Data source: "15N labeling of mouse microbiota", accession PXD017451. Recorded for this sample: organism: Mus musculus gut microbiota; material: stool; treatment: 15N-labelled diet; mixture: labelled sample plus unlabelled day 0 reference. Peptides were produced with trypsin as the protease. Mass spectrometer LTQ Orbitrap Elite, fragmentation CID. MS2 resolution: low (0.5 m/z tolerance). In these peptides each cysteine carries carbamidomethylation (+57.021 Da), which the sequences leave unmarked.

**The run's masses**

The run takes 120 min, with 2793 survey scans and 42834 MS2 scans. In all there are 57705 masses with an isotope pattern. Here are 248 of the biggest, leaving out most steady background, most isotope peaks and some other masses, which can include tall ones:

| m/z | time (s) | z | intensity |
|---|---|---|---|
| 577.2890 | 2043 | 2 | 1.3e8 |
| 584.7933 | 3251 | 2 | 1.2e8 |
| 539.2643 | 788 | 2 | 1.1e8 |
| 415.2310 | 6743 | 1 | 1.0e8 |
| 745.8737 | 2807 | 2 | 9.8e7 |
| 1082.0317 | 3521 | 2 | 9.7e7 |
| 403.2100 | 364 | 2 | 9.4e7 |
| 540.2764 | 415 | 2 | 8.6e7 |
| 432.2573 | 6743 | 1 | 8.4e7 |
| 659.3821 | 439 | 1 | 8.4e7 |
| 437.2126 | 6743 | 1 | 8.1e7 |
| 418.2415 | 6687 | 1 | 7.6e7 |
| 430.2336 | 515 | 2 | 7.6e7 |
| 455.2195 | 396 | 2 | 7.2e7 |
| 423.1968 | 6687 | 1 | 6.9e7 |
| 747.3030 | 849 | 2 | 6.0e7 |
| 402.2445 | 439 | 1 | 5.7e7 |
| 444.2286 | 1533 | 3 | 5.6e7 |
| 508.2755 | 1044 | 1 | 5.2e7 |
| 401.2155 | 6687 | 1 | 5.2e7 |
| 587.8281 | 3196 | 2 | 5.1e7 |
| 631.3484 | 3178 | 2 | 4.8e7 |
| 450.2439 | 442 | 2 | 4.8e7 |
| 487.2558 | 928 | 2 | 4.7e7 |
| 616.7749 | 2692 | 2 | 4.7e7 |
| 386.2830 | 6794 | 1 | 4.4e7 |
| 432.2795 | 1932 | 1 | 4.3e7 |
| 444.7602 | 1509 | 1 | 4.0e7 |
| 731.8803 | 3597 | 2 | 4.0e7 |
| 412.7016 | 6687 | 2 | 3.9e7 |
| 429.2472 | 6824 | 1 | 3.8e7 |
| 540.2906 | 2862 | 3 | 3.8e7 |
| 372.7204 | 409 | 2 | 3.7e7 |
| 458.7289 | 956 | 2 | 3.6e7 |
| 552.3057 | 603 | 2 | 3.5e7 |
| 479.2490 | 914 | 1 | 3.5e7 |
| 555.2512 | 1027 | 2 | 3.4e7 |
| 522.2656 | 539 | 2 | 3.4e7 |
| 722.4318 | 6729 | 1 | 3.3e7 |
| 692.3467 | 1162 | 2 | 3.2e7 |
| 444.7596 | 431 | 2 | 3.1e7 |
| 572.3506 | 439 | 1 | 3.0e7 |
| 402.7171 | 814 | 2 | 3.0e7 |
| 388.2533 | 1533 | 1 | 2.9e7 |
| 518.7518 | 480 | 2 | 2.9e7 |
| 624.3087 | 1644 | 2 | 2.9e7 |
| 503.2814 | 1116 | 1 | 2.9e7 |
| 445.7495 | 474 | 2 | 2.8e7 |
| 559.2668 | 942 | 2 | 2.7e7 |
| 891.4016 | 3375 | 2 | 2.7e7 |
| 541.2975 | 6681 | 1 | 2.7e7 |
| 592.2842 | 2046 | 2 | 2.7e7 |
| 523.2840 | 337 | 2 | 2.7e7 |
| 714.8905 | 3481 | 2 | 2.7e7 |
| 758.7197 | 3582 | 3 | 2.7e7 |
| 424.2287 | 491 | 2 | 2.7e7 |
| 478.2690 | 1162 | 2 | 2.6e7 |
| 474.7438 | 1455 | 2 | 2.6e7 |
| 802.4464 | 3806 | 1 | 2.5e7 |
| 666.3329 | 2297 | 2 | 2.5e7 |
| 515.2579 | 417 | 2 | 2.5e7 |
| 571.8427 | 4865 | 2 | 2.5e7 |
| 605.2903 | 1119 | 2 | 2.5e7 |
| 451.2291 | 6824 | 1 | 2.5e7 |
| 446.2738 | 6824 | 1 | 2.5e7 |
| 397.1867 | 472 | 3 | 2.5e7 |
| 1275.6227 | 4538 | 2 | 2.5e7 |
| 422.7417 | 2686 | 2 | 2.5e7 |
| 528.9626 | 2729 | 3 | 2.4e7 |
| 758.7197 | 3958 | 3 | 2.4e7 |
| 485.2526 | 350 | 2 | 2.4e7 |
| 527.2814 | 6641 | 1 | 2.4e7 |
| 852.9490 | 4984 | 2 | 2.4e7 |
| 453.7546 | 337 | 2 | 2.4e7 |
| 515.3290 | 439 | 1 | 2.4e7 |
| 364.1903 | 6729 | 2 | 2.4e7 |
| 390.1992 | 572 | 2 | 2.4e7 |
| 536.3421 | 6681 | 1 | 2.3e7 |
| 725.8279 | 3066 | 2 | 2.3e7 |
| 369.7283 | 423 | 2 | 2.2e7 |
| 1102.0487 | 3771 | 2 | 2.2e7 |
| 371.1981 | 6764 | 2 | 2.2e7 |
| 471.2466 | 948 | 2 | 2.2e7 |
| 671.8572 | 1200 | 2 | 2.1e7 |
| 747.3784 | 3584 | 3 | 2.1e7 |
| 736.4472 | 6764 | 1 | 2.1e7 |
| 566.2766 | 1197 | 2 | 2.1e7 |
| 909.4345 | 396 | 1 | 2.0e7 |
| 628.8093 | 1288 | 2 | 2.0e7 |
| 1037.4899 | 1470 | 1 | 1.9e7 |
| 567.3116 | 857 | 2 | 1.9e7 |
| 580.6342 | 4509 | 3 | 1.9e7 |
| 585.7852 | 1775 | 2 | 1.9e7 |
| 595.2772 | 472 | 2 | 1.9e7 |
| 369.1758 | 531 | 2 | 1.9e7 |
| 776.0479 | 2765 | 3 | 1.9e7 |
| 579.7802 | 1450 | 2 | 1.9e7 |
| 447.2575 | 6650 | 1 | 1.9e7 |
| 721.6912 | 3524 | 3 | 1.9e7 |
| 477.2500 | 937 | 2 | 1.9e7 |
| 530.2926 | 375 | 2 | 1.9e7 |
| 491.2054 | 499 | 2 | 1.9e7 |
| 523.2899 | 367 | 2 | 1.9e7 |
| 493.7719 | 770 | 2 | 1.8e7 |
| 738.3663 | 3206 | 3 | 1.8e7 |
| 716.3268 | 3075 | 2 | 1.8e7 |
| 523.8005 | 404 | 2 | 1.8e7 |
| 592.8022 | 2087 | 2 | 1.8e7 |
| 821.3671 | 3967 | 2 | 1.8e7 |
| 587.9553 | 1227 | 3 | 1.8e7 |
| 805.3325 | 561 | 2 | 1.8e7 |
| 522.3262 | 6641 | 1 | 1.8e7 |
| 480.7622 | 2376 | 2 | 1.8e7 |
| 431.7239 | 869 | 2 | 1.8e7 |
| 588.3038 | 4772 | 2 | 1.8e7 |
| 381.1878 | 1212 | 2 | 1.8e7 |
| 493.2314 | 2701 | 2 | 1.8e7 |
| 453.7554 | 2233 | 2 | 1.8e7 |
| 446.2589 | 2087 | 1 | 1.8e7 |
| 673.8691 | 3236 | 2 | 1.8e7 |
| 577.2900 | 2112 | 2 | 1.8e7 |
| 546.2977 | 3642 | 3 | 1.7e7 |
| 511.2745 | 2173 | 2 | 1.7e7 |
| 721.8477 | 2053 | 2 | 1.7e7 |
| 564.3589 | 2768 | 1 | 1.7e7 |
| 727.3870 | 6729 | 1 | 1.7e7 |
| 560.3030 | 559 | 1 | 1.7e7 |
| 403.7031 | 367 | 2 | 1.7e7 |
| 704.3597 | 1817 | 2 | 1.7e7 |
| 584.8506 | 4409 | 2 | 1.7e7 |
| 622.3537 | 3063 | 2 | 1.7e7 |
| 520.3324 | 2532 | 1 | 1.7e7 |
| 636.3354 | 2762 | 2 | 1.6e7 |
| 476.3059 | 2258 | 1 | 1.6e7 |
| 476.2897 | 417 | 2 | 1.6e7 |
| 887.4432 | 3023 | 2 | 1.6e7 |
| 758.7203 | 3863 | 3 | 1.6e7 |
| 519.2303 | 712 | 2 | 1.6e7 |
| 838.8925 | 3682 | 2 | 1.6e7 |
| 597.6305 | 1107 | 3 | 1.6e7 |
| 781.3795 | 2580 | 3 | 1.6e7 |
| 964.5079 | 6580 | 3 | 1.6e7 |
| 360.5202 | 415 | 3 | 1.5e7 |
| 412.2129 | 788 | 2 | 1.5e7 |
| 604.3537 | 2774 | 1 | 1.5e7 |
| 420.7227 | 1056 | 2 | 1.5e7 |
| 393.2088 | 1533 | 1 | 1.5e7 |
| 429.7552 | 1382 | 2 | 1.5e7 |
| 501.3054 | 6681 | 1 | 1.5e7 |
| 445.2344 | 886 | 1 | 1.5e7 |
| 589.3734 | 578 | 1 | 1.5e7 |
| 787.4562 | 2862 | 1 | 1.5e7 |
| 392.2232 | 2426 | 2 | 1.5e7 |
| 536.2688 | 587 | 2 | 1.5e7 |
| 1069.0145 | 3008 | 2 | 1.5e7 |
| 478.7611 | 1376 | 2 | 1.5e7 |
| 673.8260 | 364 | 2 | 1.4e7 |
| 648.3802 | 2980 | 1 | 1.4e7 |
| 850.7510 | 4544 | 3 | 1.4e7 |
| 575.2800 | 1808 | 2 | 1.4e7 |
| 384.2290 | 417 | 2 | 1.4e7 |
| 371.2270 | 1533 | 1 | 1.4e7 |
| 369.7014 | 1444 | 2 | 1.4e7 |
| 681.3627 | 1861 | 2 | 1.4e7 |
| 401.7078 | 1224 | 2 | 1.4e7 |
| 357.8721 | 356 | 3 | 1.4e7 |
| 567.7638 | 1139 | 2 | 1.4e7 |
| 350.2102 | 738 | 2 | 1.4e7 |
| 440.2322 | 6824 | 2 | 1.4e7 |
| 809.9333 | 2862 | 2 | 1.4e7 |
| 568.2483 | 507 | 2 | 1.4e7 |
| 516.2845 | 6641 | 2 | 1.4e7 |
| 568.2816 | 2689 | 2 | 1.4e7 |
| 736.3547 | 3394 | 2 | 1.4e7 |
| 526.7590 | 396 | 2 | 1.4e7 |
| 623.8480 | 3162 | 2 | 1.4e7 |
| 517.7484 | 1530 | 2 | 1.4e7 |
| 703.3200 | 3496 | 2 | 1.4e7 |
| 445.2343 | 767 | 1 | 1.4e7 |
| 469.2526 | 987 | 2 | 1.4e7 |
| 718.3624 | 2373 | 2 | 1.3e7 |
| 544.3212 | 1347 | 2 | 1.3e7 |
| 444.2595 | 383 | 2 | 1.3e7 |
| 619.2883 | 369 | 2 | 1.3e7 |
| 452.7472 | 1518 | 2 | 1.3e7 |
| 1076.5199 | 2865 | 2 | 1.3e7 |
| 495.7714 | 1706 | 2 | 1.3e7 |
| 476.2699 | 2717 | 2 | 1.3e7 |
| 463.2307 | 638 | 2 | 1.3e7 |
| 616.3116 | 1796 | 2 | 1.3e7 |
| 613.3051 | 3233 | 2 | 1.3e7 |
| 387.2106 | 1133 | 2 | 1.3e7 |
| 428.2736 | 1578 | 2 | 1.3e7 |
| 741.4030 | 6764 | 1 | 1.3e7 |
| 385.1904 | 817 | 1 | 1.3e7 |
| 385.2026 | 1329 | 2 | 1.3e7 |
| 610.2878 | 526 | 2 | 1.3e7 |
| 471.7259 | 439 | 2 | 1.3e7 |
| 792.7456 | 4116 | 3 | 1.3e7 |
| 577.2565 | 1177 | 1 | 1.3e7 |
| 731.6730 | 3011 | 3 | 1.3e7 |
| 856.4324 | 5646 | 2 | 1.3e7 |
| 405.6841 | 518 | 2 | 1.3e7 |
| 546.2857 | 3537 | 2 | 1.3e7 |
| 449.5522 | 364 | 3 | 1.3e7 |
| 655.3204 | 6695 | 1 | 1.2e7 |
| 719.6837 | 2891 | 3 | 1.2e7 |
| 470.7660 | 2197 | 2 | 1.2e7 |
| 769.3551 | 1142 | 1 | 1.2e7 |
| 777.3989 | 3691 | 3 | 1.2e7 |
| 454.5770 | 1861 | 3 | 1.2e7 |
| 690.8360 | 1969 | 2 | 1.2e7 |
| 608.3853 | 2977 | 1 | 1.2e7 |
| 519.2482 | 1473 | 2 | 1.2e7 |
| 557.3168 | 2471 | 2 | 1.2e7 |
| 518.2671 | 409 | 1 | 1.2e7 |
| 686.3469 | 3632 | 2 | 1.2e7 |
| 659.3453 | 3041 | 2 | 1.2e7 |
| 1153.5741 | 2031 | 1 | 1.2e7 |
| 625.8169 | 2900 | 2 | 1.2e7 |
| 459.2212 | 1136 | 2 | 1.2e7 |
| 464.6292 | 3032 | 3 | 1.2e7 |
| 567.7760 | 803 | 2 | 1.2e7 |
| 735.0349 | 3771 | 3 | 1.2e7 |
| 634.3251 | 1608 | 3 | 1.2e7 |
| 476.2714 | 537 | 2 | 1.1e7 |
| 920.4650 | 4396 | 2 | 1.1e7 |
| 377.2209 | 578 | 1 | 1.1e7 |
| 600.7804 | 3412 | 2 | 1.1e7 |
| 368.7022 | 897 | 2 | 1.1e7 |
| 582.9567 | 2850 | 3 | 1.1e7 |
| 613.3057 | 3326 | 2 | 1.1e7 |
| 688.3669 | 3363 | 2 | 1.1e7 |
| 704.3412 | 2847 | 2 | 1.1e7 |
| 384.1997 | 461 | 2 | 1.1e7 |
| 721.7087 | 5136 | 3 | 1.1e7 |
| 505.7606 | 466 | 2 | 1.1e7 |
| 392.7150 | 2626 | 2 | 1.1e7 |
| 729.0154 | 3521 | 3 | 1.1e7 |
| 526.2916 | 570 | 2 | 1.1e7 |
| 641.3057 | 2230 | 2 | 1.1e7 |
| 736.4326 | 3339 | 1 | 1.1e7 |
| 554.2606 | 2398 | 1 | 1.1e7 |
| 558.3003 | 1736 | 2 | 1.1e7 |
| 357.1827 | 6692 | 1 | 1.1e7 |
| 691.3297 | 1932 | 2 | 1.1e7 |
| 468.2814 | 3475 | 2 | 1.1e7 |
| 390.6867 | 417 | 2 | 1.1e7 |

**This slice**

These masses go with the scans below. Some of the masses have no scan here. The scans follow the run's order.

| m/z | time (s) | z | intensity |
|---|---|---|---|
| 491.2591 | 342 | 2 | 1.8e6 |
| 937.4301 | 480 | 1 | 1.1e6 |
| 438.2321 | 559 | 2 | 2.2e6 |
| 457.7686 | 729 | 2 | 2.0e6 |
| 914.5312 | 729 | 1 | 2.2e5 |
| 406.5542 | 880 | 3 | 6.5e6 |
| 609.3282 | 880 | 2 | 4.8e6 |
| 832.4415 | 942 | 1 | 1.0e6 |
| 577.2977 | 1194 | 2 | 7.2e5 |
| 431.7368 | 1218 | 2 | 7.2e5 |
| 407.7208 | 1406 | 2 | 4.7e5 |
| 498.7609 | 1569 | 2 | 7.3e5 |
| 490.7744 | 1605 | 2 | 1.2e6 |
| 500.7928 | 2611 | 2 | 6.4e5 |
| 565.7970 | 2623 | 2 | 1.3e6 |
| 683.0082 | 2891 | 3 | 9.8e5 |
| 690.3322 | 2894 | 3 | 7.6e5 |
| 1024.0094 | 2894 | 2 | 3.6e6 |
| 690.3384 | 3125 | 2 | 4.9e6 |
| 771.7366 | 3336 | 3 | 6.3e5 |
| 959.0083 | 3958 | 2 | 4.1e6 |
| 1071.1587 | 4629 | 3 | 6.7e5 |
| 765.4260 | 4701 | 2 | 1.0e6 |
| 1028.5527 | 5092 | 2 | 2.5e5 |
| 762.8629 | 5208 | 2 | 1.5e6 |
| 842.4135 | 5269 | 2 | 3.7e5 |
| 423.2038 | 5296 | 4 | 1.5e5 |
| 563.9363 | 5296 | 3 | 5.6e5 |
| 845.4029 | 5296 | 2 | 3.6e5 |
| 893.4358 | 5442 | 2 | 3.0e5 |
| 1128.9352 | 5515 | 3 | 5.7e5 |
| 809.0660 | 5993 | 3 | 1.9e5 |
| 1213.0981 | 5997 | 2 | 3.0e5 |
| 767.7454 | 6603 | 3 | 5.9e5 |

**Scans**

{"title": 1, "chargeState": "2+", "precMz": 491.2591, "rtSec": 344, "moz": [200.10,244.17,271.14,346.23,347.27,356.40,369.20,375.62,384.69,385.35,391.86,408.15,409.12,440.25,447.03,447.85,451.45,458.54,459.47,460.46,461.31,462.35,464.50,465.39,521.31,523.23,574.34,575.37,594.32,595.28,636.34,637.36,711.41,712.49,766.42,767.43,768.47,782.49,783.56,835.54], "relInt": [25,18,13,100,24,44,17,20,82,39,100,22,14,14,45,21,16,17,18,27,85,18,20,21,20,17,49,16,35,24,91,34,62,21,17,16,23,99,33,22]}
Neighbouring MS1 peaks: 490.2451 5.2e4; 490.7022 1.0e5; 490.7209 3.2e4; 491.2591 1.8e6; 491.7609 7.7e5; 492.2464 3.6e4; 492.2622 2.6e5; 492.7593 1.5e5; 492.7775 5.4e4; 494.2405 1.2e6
Putative peptide: AQAHIN(deam)AGAK (very high)
Matched peaks: 346.23 y4 | 461.31 y5 | 574.34 y6 | 711.41 y7 | 356.40 y7^2 | 782.49 y8 | 391.86 y8^2 | 200.10 b2 | 271.14 b3 | 408.15 b4 | 521.31 b5 | 636.34 b6 | 835.54 b9 | 462.35 y5 isotope | 575.37 y6 isotope | 637.36 b6 isotope | 712.49 y7 isotope | 783.56 y8 isotope

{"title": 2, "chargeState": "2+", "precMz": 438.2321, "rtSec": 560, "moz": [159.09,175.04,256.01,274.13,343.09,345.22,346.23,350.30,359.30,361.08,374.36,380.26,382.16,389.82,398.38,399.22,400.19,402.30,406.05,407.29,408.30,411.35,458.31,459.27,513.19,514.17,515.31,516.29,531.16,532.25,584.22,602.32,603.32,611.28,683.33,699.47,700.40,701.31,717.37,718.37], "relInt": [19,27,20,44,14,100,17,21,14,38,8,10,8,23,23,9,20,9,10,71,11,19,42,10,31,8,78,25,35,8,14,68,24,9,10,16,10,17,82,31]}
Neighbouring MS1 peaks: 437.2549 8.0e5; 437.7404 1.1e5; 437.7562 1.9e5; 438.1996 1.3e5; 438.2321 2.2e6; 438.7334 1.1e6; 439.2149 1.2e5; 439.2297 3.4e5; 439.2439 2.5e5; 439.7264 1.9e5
Putative peptide: GTDSGLAVR (very high)
Matched peaks: 175.04 y1 | 345.22 y3 | 458.31 y4 | 515.31 y5 | 602.32 y6 | 717.37 y7 | 359.30 y7^2 | 159.09 b2 | 361.08 b4 | 531.16 b6 | 701.31 b8 | 256.01 b3-H2O | 343.09 b4-H2O | 400.19 b5-H2O | 513.19 b6-H2O | 584.22 b7-H2O | 683.33 b8-H2O | 274.13 y2 or b3 | 459.27 y4 isotope | 514.17 b6-H2O isotope | 516.29 y5 isotope | 532.25 b6 isotope | 603.32 y6 isotope | 718.37 y7 isotope

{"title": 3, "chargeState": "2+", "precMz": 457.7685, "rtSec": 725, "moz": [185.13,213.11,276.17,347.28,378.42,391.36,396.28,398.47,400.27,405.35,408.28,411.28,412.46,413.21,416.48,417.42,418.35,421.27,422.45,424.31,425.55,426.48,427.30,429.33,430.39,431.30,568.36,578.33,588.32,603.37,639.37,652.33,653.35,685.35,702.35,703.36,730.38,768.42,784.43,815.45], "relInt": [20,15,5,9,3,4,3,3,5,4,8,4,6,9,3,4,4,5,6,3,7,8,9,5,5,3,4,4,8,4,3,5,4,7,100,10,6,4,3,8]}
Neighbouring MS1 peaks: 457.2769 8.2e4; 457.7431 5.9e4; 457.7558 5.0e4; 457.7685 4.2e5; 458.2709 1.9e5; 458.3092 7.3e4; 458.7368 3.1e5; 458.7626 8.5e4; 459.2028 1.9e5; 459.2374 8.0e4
Putative peptide: VLNQLAEK (very high)
Matched peaks: 276.17 y2 | 347.28 y3 | 588.32 y5 | 702.35 y6 | 815.45 y7 | 408.28 y7^2 | 213.11 b2 | 568.36 b5 | 639.37 b6 | 768.42 b7 | 685.35 y6-NH3 | 185.13 a2 | 427.30 a4 | 703.36 y6 isotope

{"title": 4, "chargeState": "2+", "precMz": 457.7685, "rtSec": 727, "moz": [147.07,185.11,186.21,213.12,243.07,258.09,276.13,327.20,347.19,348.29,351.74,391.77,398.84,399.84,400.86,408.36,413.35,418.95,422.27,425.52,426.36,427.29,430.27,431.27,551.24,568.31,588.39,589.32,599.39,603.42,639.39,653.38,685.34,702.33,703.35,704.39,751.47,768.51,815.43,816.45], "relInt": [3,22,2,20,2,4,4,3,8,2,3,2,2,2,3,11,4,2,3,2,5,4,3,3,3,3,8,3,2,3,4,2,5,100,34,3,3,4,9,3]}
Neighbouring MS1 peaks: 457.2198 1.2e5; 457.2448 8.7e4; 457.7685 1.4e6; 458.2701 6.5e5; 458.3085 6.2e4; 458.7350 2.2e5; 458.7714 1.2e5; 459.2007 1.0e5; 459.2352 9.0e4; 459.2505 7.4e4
Same precursor as scan 3 and at about the same time. Shared peaks include that scan's b6, b7, y2, y3, y5, y6, y7 and y7^2.
Putative peptide: VLNQLAEK (very high)
Matched peaks: 147.07 y1 | 276.13 y2 | 347.19 y3 | 588.39 y5 | 702.33 y6 | 351.74 y6^2 | 815.43 y7 | 408.36 y7^2 | 213.12 b2 | 327.20 b3 | 568.31 b5 | 639.39 b6 | 768.51 b7 | 258.09 y2-H2O | 685.34 y6-NH3 | 551.24 b5-NH3 | 751.47 b7-NH3 | 185.11 a2 | 589.32 y5 isotope | 703.35 y6 isotope | 816.45 y7 isotope

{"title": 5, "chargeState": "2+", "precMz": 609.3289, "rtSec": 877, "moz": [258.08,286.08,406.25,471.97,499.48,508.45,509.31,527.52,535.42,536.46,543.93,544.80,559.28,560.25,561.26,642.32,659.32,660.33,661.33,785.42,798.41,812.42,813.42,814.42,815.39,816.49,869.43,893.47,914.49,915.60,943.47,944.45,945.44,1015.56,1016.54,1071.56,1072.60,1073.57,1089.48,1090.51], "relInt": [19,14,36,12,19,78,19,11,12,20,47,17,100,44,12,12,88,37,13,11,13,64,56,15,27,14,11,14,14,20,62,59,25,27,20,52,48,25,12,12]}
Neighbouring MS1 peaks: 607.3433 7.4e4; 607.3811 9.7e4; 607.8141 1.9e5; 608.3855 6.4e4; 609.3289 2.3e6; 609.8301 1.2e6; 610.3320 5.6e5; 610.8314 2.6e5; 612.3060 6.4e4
Putative peptide: MATVRPGVMQK (very high)
Matched peaks: 406.25 y3 | 659.32 y6 | 815.39 y7 | 914.49 y8 | 1015.56 y9 | 508.45 y9^2 | 543.93 y10^2 | 559.28 b5 | 812.42 b8 | 943.47 b9 | 1071.56 b10 | 536.46 b10^2 | 258.08 y2-NH3 | 642.32 y6-NH3 | 798.41 y7-NH3 | 286.08 b3-H2O | 560.25 b5 isotope | 660.33 y6 isotope | 816.49 y7 isotope | 1016.54 y9 isotope

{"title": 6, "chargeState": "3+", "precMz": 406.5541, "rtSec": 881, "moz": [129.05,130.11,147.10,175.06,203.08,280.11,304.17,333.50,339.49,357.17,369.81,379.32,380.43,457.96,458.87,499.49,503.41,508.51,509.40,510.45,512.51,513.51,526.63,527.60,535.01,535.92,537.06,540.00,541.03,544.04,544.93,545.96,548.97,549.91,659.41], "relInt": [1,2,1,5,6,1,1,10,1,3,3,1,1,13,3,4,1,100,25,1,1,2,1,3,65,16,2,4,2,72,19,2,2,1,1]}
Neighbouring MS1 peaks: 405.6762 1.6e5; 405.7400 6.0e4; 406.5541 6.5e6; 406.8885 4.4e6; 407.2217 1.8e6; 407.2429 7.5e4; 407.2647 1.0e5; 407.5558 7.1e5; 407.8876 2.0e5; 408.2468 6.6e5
Putative peptide: MATVRPGVMQK (very high)
Matched peaks: 457.96 y8^2 | 508.51 y9^2 | 544.04 y10^2 | 203.08 b2 | 499.49 y9-H2O^2 | 535.01 y10-H2O^2 | 175.06 a2

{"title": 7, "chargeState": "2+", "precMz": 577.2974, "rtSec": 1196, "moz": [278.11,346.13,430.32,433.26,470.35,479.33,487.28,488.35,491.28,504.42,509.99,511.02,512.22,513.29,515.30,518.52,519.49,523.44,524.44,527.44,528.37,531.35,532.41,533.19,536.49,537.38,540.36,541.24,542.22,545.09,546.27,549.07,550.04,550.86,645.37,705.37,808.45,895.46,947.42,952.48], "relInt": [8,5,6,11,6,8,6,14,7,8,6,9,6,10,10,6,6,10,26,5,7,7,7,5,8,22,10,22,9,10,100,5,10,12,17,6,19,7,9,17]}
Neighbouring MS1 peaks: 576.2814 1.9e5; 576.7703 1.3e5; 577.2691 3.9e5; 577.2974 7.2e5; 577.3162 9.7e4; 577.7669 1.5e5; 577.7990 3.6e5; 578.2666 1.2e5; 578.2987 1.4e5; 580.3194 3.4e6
Putative peptide: NSGSYVLNATK (very high)
Matched peaks: 433.26 y4 | 546.27 y5 | 645.37 y6 | 808.45 y7 | 895.46 y8 | 952.48 y9 | 346.13 b4 | 528.37 y5-H2O | 491.28 b5-H2O

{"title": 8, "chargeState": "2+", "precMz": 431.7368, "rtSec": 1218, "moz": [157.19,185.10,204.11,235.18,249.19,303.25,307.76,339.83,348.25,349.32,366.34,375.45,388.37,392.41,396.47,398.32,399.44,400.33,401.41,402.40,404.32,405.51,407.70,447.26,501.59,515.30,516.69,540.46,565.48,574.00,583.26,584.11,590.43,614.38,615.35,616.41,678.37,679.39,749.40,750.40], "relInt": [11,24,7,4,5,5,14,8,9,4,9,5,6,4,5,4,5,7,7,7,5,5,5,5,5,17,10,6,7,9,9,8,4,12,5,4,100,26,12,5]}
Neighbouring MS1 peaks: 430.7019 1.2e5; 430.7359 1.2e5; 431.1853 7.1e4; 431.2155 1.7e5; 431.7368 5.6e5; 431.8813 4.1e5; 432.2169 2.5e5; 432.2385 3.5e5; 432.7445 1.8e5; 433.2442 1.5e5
Putative peptide: IAYVPN(deam)GK (high)
Matched peaks: 204.11 y2 | 515.30 y5 | 678.37 y6 | 339.83 y6^2 | 749.40 y7 | 185.10 b2 | 348.25 b3 | 447.26 b4 | 157.19 a2 | 679.39 y6 isotope | 750.40 y7 isotope

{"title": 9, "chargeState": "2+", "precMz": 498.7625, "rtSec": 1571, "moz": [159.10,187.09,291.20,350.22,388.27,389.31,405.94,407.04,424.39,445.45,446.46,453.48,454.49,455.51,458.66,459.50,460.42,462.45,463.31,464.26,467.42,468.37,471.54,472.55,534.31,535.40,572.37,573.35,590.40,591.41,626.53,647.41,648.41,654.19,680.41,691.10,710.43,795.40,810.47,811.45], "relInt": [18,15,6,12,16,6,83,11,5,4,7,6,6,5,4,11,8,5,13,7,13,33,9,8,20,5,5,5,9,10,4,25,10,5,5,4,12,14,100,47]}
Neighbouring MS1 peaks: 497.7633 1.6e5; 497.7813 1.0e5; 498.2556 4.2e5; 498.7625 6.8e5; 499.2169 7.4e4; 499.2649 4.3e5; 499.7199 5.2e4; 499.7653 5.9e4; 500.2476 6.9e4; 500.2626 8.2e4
Putative peptide: SVYIQGMAK (very high)
Matched peaks: 534.31 y5 | 647.41 y6 | 810.47 y7 | 405.94 y7^2 | 187.09 b2 | 350.22 b3 | 463.31 b4 | 591.41 b5 | 648.41 b6 | 388.27 y4-H2O | 159.10 a2 | 535.40 y5 isotope | 811.45 y7 isotope

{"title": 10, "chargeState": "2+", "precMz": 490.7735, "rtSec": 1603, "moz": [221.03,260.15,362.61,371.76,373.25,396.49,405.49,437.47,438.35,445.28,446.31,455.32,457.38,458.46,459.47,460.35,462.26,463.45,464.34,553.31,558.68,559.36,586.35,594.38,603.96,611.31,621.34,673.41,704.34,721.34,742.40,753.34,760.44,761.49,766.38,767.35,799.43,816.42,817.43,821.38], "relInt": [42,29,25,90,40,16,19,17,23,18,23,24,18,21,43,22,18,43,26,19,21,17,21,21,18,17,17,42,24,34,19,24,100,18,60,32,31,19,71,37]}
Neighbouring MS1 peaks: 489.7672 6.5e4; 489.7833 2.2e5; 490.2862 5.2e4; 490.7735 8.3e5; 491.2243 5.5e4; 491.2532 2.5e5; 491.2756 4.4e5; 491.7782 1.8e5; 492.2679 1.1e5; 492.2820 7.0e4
Putative peptide: YGSSNVLLK (very high)
Matched peaks: 260.15 y2 | 373.25 y3 | 586.35 y5 | 673.41 y6 | 760.44 y7 | 817.43 y8 | 221.03 b2 | 721.34 b7 | 455.32 y4-NH3 | 742.40 y7-H2O | 704.34 b7-NH3 | 816.42 b8-H2O | 761.49 y7 isotope

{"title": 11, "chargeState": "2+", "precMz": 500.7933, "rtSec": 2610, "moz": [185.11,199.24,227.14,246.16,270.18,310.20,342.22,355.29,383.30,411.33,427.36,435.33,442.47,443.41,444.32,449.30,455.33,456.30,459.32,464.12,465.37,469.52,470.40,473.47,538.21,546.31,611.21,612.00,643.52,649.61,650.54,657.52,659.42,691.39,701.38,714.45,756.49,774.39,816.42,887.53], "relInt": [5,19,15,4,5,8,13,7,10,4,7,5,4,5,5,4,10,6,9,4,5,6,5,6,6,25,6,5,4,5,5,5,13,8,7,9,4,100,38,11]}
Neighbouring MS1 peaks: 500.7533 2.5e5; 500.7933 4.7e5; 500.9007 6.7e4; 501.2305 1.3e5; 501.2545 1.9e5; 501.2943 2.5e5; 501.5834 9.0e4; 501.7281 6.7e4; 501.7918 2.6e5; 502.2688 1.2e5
Putative peptide: IIDLSNVAR (very high)
Matched peaks: 246.16 y2 | 459.32 y4 | 546.31 y5 | 659.42 y6 | 774.39 y7 | 887.53 y8 | 227.14 b2 | 342.22 b3 | 455.33 b4 | 756.49 y7-H2O | 199.24 a2 | 427.36 a4

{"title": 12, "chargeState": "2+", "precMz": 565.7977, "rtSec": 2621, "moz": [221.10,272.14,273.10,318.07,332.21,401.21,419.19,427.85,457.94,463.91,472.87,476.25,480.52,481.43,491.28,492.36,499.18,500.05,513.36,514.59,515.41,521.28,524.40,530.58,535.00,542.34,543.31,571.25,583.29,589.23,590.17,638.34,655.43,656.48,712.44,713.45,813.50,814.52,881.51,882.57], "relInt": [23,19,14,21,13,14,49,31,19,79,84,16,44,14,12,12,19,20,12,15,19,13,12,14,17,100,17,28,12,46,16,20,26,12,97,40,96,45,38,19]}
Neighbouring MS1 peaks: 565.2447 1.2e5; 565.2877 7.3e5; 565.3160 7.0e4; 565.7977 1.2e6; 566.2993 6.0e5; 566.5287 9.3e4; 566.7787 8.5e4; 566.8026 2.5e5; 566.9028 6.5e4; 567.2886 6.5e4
Putative peptide: DAMTGLPIGGAK (very high)
Matched peaks: 332.21 y4 | 542.34 y6 | 655.43 y7 | 712.44 y8 | 813.50 y9 | 472.87 y10^2 | 318.07 b3 | 419.19 b4 | 476.25 b5 | 589.23 b6 | 401.21 b4-H2O | 571.25 b6-H2O | 543.31 y6 isotope | 590.17 b6 isotope | 656.48 y7 isotope | 713.45 y8 isotope | 814.52 y9 isotope

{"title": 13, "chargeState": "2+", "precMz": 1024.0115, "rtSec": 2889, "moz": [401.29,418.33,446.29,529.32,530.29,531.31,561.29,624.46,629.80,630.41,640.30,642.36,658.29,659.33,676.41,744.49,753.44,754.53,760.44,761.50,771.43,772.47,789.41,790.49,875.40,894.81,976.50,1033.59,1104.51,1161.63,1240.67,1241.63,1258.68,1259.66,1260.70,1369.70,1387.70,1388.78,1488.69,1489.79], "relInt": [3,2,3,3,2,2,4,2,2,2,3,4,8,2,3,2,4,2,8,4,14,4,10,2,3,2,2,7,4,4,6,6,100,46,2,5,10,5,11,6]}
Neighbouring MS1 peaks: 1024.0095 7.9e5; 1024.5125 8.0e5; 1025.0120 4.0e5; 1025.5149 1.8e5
Putative peptide: LGAFGLTEPGAGTDAQGQQTK (very high)
Matched peaks: 561.29 y5 | 760.44 y7 | 875.40 y8 | 976.50 y9 | 1033.59 y10 | 1104.51 y11 | 1161.63 y12 | 1258.68 y13 | 629.80 y13^2 | 1387.70 y14 | 1488.69 y15 | 446.29 b5 | 789.41 b8 | 1240.67 y13-H2O | 1369.70 y14-H2O | 642.36 b7-H2O | 771.43 b8-H2O | 418.33 a5 | 531.31 a6 | 790.49 b8 isotope | 1259.66 y13 isotope | 1388.78 y14 isotope | 1489.79 y15 isotope

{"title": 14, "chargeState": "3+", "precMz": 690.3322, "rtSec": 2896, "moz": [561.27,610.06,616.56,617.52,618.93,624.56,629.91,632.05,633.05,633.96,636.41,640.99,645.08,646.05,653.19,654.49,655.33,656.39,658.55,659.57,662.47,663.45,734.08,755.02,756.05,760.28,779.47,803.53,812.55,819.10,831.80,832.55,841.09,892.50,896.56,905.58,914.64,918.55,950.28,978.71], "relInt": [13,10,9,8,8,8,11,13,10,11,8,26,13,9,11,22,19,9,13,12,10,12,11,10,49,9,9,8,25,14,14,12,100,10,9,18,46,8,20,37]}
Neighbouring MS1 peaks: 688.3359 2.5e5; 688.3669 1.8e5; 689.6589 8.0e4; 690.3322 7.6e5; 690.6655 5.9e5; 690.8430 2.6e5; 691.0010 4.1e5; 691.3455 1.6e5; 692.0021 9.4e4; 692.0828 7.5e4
Putative peptide: LGAFGLTEPGAGTDAQGQQTK + a sodium ion in place of a proton (+21.982 Da) (site open) (low)
Matched peaks: 561.27 y5 | 760.28 y7 | 629.91 y13^2 | 756.05 y15^2 | 812.55 y16^2 | 841.09 y17^2 | 914.64 y18^2 | 950.28 y19^2 | 978.71 y20^2 | 755.02 b16^2

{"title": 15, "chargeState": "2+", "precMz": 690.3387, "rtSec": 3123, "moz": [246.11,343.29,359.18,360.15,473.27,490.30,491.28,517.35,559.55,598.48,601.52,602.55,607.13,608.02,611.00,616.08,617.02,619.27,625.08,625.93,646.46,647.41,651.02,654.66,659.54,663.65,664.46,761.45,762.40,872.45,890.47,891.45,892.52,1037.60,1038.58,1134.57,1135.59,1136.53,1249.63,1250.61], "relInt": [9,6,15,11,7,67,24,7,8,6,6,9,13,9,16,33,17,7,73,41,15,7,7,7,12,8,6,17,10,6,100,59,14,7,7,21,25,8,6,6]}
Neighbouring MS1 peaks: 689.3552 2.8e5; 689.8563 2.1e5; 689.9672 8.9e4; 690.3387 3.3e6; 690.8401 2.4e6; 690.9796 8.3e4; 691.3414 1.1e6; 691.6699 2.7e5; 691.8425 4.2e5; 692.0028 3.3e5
Putative peptide: KTISSEDEPFNL (very high)
Matched peaks: 246.11 y2 | 490.30 y4 | 619.27 y5 | 1037.60 y9 | 343.29 b3 | 517.35 b5 | 646.46 b6 | 761.45 b7 | 890.47 b8 | 1134.57 b10 | 625.08 b11^2 | 473.27 y4-NH3 | 872.45 b8-H2O | 491.28 y4 isotope | 647.41 b6 isotope | 762.40 b7 isotope | 891.45 b8 isotope

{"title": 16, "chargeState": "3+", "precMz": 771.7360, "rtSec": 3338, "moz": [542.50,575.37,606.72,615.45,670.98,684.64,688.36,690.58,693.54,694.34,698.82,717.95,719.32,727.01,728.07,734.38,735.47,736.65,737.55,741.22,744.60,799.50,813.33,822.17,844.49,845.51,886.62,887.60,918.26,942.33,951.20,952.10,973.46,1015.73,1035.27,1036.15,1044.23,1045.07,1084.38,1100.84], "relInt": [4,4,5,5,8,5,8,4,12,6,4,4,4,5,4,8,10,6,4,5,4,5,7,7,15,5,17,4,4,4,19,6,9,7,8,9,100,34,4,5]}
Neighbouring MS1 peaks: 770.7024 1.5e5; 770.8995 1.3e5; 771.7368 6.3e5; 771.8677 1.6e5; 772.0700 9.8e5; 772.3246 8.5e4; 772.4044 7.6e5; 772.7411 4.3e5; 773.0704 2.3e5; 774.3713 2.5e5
Putative peptide: LLGEEEEQRQQEGVIVELSK (very high)
Matched peaks: 575.37 y5 | 688.36 y6 | 844.49 y8 | 973.46 y9 | 615.45 y11^2 | 693.54 y12^2 | 886.62 y15^2 | 951.20 y16^2 | 1044.23 y18^2 | 735.47 b12^2 | 1035.27 y18-H2O^2 or y18-NH3^2 | 845.51 y8 isotope

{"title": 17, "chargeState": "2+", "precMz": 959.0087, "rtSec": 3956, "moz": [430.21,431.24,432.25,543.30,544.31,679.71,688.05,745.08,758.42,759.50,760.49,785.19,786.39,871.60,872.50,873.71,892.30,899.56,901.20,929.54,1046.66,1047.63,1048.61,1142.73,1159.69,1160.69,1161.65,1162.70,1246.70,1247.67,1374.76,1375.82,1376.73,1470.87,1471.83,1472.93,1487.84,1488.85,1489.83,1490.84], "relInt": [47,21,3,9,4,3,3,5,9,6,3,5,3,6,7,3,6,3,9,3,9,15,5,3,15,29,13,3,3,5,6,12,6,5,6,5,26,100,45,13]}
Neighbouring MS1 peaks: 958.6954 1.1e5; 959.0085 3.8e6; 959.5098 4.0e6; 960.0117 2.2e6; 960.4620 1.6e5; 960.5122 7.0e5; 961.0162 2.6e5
Putative peptide: NFLAGSKDNVISQIPSQV (high)
Matched peaks: 430.21 y4 | 543.30 y5 | 758.42 y7 | 871.60 y8 | 1471.83 y14 | 1046.66 b10 | 1159.69 b11 | 1246.70 b12 | 1374.76 b13 | 1487.84 b14 | 929.54 b9-H2O | 1142.73 b11-NH3 | 1470.87 b14-NH3 | 544.31 y5 isotope | 1472.93 y14 isotope

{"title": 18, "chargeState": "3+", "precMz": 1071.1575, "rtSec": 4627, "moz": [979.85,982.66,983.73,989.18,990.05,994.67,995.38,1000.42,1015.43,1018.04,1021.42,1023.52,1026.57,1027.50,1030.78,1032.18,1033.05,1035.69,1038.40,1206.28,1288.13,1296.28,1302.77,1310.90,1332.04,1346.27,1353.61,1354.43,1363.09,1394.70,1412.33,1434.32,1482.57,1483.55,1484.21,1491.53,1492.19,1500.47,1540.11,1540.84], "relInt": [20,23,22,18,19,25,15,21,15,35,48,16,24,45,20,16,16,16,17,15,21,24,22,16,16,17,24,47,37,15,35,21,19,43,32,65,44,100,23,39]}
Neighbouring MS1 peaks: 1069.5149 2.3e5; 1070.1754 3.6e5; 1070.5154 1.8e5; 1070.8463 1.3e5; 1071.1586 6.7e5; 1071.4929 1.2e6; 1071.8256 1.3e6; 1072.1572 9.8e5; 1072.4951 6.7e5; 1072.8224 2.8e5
Putative peptide: no peptide assigned

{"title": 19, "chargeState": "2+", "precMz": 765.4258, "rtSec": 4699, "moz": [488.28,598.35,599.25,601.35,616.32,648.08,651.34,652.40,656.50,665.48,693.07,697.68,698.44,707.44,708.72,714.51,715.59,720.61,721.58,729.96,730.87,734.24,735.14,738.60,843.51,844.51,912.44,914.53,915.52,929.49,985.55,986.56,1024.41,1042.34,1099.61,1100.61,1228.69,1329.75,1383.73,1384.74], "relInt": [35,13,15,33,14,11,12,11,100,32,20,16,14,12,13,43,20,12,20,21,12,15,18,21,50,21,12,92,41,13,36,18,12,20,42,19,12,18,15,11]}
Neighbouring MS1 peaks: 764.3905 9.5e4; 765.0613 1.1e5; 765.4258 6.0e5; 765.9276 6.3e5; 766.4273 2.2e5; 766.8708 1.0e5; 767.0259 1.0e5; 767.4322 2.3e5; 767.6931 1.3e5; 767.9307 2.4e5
Putative peptide: Q(deam)ATKDAGKIAGLEVK (moderate)
Matched peaks: 488.28 y4 | 914.53 y9 | 985.55 y10 | 1100.61 y11 | 1228.69 y12 | 1329.75 y13 | 665.48 y13^2 | 1383.73 b14 | 656.50 y13-H2O^2 | 599.25 b6-NH3 | 598.35 y6-H2O or b6-H2O | 616.32 y6 or b6 | 915.52 y9 isotope | 986.56 y10 isotope | 1384.74 b14 isotope

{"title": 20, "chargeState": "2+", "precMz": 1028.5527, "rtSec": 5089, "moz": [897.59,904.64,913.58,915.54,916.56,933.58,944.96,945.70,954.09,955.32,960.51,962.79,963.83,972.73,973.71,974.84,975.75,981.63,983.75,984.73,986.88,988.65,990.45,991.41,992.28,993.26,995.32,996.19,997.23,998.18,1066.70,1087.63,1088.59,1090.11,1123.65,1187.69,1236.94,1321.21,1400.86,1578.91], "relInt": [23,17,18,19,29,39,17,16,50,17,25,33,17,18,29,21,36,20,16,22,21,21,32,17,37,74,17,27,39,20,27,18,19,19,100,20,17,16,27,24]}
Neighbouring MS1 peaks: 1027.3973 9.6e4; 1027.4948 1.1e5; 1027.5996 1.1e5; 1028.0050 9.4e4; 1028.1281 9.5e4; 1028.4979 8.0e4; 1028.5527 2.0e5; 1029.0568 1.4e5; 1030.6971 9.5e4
Putative peptide: YLNTLTNLGPSPEPNLTVL (high)
Matched peaks: 1066.70 y10 | 1123.65 y11 | 1236.94 y12 | 933.58 b8 | 990.45 b9 | 1087.63 b10 | 1400.86 b13 | 915.54 b8-H2O | 916.56 b8-NH3 | 973.71 b9-NH3 | 974.84 b9-NH3 isotope | 991.41 b9 isotope

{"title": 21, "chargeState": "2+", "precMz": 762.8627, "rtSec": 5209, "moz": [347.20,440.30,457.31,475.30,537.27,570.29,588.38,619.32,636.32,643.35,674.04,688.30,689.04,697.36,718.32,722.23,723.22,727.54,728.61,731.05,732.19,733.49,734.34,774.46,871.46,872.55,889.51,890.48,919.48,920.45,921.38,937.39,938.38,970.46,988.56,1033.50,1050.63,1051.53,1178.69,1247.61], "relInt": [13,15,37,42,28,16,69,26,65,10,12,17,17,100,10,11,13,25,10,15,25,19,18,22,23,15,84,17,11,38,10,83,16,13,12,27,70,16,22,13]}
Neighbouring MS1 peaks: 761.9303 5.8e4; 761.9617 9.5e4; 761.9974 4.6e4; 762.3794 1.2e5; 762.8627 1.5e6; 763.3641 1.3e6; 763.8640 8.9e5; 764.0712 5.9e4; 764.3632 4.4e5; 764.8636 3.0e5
Putative peptide: VCNYVDWIQNTI (very high)
Matched peaks: 347.20 y3 | 475.30 y4 | 588.38 y5 | 774.46 y6 | 889.51 y7 | 988.56 y8 | 537.27 b4 | 636.32 b5 | 937.39 b7 | 1050.63 b8 | 1178.69 b9 | 457.31 y4-H2O | 570.29 y5-H2O | 871.46 y7-H2O | 1247.61 y10-H2O | 619.32 b5-NH3 | 919.48 b7-H2O | 920.45 b7-NH3 | 1033.50 b8-NH3 | 872.55 y7-H2O isotope | 890.48 y7 isotope | 921.38 b7-NH3 isotope | 938.38 b7 isotope | 1051.53 b8 isotope

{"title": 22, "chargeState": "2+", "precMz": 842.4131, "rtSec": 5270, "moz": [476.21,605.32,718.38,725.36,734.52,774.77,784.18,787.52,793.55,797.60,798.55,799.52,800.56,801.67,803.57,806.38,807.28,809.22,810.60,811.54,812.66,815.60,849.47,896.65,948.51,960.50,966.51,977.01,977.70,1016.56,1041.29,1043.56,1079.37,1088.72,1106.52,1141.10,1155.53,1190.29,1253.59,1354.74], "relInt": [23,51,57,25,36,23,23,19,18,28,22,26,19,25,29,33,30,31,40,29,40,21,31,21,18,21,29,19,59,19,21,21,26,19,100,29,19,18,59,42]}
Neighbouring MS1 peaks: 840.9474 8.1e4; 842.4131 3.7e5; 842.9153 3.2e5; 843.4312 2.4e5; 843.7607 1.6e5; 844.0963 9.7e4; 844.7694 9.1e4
Putative peptide: SELTFEQMLEESIK (low); or SELTFEQMLEESLK (low)
The sequence fits with Ile and with Leu.
Matched peaks (first sequence): 476.21 y4 | 605.32 y5 | 718.38 y6 | 849.47 y7 | 1106.52 y9 | 1253.59 y10 | 1354.74 y11 | 734.52 y12^2 | 966.51 b8 | 1079.37 b9 | 960.50 y8-NH3 | 725.36 y12-H2O^2 | 948.51 b8-H2O

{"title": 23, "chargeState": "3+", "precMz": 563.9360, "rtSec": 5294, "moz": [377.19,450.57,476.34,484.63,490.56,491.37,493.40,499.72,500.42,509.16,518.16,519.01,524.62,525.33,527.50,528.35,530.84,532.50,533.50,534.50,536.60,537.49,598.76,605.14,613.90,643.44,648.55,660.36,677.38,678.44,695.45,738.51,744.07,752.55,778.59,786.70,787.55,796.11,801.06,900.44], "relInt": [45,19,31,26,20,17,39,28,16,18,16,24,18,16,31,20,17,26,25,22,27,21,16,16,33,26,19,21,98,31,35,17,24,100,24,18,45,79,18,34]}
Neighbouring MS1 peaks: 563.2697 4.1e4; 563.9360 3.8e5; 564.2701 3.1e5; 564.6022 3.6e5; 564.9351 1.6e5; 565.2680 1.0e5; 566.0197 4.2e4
Putative peptide: VSNYIDWINSVMAR + a sodium ion in place of a proton (+21.982 Da) (site open) (high)
Matched peaks: 377.19 y3 | 476.34 y4 | 677.38 y6 | 613.90 y10^2 | 695.45 y11^2 | 752.55 y12^2 | 796.11 y13^2 | 900.44 b7 | 660.36 y6-NH3 | 648.55 b11-H2O^2 | 678.44 y6 isotope

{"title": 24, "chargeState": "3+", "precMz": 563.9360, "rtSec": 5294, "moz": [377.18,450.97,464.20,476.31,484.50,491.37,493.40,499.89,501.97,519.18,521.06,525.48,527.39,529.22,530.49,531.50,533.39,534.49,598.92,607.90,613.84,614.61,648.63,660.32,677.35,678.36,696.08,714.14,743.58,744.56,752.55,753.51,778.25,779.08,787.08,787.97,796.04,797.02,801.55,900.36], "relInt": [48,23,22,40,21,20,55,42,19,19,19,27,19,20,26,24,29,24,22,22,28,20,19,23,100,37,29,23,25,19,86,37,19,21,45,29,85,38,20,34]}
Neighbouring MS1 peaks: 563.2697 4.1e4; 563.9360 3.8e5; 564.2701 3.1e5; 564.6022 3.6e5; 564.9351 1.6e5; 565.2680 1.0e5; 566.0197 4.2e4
Same precursor as scan 23 and at about the same time. Recurring here: that scan's b7, y3, y4, y6, y10^2, y12^2 and y13^2.
Putative peptide: VSNYIDWINSVMAR and a sodium ion in place of a proton (+21.982 Da), position not fixed by the fragments (high)
Matched peaks: 377.18 y3 | 476.31 y4 | 677.35 y6 | 613.84 y10^2 | 752.55 y12^2 | 796.04 y13^2 | 464.20 b4 | 900.36 b7 | 450.97 b7^2 | 607.90 b10^2 | 660.32 y6-NH3 | 598.92 b10-H2O^2 | 678.36 y6 isotope

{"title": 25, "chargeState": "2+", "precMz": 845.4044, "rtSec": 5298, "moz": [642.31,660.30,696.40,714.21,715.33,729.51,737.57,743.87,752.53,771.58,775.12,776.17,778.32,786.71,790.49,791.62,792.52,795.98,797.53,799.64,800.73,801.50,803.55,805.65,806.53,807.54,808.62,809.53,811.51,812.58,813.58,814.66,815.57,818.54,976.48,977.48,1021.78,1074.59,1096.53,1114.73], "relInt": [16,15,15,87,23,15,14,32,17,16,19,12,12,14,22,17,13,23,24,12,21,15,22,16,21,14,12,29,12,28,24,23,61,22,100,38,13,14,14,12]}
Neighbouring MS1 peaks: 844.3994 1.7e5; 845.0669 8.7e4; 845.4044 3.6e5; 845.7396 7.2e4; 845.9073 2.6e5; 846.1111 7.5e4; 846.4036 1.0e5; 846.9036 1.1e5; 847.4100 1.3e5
Putative peptide: no peptide assigned

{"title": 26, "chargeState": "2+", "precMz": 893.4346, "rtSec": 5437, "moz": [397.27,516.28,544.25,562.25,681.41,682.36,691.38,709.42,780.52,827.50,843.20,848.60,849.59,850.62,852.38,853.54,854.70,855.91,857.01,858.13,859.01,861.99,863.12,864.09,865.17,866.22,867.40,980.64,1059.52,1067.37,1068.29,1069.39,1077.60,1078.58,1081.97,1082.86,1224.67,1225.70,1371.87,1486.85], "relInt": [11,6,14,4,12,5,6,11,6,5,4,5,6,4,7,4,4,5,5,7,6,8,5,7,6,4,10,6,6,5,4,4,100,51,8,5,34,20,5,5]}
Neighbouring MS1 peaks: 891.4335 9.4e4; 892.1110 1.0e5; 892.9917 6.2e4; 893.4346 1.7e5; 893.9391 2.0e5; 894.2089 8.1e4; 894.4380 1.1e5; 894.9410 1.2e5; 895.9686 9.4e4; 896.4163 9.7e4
Putative peptide: EGIDFFPLSVEFEEK (very high)
Matched peaks: 681.41 y5 | 780.52 y6 | 867.40 y7 | 980.64 y8 | 1077.60 y9 | 1224.67 y10 | 1371.87 y11 | 1486.85 y12 | 562.25 b5 | 709.42 b6 | 849.59 y7-H2O | 397.27 b4-H2O | 544.25 b5-H2O | 691.38 b6-H2O | 682.36 y5 isotope | 850.62 y7-H2O isotope | 1078.58 y9 isotope | 1225.70 y10 isotope

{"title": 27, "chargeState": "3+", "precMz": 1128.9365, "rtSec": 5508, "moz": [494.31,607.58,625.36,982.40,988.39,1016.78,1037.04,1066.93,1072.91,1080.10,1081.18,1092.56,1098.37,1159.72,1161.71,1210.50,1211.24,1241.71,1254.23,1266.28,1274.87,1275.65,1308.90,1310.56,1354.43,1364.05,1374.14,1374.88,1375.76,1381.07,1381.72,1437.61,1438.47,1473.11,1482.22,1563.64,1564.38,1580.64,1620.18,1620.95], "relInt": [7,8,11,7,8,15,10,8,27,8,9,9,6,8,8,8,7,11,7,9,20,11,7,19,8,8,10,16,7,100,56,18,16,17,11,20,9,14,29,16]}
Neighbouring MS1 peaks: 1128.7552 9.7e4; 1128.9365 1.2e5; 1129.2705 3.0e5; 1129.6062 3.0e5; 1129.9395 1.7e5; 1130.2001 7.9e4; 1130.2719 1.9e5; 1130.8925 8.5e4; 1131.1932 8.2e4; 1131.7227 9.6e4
Putative peptide: LITLAIPVNKPGRFESFFLSSTEAQQSYLQ (very high)
Matched peaks: 1241.71 y11 | 1161.71 y20^2 | 1381.07 y24^2 | 1437.61 y25^2 | 625.36 b6 | 1072.91 b19^2 | 1159.72 b21^2 | 1210.50 b22^2 | 1274.87 b23^2 | 1310.56 b24^2 | 1482.22 b27^2 | 988.39 b27^3 | 1563.64 b28^2 | 1620.18 b29^2 | 494.31 b5-H2O | 607.58 b6-H2O | 1374.14 b25^2 or b13 | 1473.11 y26^2 or b27-H2O^2

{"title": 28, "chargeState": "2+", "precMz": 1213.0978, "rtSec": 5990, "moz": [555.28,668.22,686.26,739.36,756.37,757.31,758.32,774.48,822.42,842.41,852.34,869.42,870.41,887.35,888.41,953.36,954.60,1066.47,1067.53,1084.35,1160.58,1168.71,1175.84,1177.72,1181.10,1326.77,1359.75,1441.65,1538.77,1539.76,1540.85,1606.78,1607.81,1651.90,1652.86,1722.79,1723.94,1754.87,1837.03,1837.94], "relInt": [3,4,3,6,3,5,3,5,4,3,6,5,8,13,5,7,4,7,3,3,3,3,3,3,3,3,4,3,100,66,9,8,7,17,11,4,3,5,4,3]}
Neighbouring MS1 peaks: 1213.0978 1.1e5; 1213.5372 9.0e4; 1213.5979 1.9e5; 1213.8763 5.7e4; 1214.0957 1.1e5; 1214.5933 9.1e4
Putative peptide: AMSGELNALPDIFLMDDQVFAK (high)
Matched peaks: 822.42 y7 | 953.36 y8 | 1066.47 y9 | 1326.77 y11 | 1441.65 y12 | 1538.77 y13 | 1651.90 y14 | 1722.79 y15 | 1837.03 y16 | 1177.72 y21^2 | 774.48 b8 | 887.35 b9 | 1359.75 b13 | 686.26 b7-NH3 | 756.37 b8-H2O | 757.31 b8-NH3 | 869.42 b9-H2O | 870.41 b9-NH3 | 758.32 b8-NH3 isotope | 888.41 b9 isotope | 1067.53 y9 isotope | 1539.76 y13 isotope | 1652.86 y14 isotope | 1723.94 y15 isotope | 1837.94 y16 isotope

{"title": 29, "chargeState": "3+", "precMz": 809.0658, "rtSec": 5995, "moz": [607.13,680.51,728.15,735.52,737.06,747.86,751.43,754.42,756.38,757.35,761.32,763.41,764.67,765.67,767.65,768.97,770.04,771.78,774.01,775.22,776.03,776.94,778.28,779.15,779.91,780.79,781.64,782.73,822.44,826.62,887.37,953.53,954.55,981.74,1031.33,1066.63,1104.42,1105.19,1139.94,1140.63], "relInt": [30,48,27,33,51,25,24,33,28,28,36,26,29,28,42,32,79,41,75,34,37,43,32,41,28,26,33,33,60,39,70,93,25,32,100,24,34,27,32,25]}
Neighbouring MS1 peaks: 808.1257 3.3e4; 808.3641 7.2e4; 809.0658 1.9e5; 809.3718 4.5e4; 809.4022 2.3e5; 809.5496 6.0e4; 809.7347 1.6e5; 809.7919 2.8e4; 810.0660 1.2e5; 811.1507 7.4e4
Same neutral mass as scan 28, in a different charge state and at about the same time. Recurring here: scan 28's b9, y7, y8 and y9.
Putative peptide: AMSGELNALPDIFLMDDQVFAK (high)
Matched peaks: 822.44 y7 | 953.53 y8 | 1066.63 y9 | 770.04 y13^2 | 826.62 y14^2 | 887.37 b9 | 607.13 b12^2 | 680.51 b13^2 | 737.06 b14^2 | 981.74 b18^2 | 1104.42 b20^2 | 1139.94 b21^2 | 756.38 b8-H2O | 757.35 b8-NH3 | 728.15 b14-H2O^2 | 954.55 y8 isotope

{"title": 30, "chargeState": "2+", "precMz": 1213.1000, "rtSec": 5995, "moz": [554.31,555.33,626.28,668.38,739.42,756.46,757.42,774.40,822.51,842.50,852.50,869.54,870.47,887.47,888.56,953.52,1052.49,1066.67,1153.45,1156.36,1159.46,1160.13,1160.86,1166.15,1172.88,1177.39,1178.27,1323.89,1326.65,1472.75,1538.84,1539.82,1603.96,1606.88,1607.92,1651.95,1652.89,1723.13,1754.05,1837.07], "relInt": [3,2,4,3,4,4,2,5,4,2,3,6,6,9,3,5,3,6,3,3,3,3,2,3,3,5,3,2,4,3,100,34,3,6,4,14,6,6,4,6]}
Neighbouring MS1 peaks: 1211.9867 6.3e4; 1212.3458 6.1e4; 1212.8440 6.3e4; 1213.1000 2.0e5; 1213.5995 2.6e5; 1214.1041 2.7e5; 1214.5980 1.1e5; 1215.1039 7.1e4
The same precursor as scan 28 and at about the same time. Recurring here: scan 28's b9, y7, y8, y9, y11, y13, y14 and y16.
Putative peptide: AMSGELNALPDIFLMDDQVFAK (high)
Matched peaks: 822.51 y7 | 953.52 y8 | 1066.67 y9 | 1326.65 y11 | 1538.84 y13 | 1651.95 y14 | 1837.07 y16 | 774.40 b8 | 887.47 b9 | 1472.75 b14 | 1603.96 b15 | 756.46 b8-H2O | 869.54 b9-H2O | 870.47 b9-NH3 | 888.56 b9 isotope | 1539.82 y13 isotope | 1652.89 y14 isotope

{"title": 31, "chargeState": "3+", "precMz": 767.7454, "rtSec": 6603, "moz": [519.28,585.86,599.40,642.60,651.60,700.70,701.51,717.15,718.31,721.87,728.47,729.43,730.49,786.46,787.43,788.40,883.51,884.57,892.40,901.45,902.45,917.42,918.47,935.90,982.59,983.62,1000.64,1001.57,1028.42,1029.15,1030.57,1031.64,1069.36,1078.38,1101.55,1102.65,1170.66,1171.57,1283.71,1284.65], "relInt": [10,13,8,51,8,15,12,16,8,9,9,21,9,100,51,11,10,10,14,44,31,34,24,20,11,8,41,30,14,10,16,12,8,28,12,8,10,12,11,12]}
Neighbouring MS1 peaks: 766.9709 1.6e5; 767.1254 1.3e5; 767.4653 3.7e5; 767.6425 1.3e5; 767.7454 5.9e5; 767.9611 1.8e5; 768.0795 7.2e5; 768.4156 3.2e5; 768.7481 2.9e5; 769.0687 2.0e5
Putative peptide: VFEEVIAEIASIVDGPISGEVK (very high)
Matched peaks: 519.28 y5 | 729.43 y7 | 786.46 y8 | 901.45 y9 | 1000.64 y10 | 917.42 b8 | 1030.57 b9 | 651.60 b12^2 | 1078.38 b21^2 | 982.59 y10-H2O | 585.86 b11-H2O^2 | 1283.71 b12-H2O | 642.60 b12-H2O^2 | 1028.42 b20^2 or y20^2 | 1101.55 b10 or y21^2 | 730.49 y7 isotope | 787.43 y8 isotope | 902.45 y9 isotope | 918.47 b8 isotope | 983.62 y10-H2O isotope | 1001.57 y10 isotope | 1031.64 b9 isotope

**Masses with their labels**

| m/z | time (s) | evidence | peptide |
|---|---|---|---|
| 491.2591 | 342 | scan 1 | AQAHIN(deam)AGAK |
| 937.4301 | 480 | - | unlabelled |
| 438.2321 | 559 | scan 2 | GTDSGLAVR |
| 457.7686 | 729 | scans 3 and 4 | VLNQLAEK |
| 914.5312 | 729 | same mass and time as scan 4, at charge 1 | VLNQLAEK |
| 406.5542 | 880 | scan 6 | MATVRPGVMQK |
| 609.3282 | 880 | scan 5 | MATVRPGVMQK |
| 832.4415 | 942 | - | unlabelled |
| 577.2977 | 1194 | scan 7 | NSGSYVLNATK |
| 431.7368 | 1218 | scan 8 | IAYVPN(deam)GK |
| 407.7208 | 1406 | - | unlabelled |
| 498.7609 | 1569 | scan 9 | SVYIQGMAK |
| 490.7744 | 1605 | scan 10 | YGSSNVLLK |
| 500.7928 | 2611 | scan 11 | IIDLSNVAR |
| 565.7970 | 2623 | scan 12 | DAMTGLPIGGAK |
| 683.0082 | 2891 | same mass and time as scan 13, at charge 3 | LGAFGLTEPGAGTDAQGQQTK |
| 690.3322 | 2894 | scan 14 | LGAFGLTEPGAGTDAQGQQTK plus a sodium ion in place of a proton (+21.982 Da), site not determined (only a guess) |
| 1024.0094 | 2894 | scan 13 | LGAFGLTEPGAGTDAQGQQTK |
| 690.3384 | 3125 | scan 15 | KTISSEDEPFNL |
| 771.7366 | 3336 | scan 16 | LLGEEEEQRQQEGVIVELSK |
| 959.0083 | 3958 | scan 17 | NFLAGSKDNVISQIPSQV |
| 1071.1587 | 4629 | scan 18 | unlabelled |
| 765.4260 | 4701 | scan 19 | Q(deam)ATKDAGKIAGLEVK (uncertain) |
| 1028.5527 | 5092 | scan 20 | YLNTLTNLGPSPEPNLTVL |
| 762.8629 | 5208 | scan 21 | VCNYVDWIQNTI |
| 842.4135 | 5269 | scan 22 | SELTFEQMLEESIK (I or L uncertain) |
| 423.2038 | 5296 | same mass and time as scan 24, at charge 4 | VSNYIDWINSVMAR plus a sodium ion in place of a proton (+21.982 Da), site not determined |
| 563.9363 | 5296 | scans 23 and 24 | VSNYIDWINSVMAR, carrying a sodium ion in place of a proton (+21.982 Da) at an undetermined site |
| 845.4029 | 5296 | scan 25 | unlabelled |
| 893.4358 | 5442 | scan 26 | EGIDFFPLSVEFEEK |
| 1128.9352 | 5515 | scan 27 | LITLAIPVNKPGRFESFFLSSTEAQQSYLQ |
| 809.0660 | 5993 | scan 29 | AMSGELNALPDIFLMDDQVFAK |
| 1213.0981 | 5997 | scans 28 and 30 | AMSGELNALPDIFLMDDQVFAK |
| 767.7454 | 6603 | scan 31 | VFEEVIAEIASIVDGPISGEVK |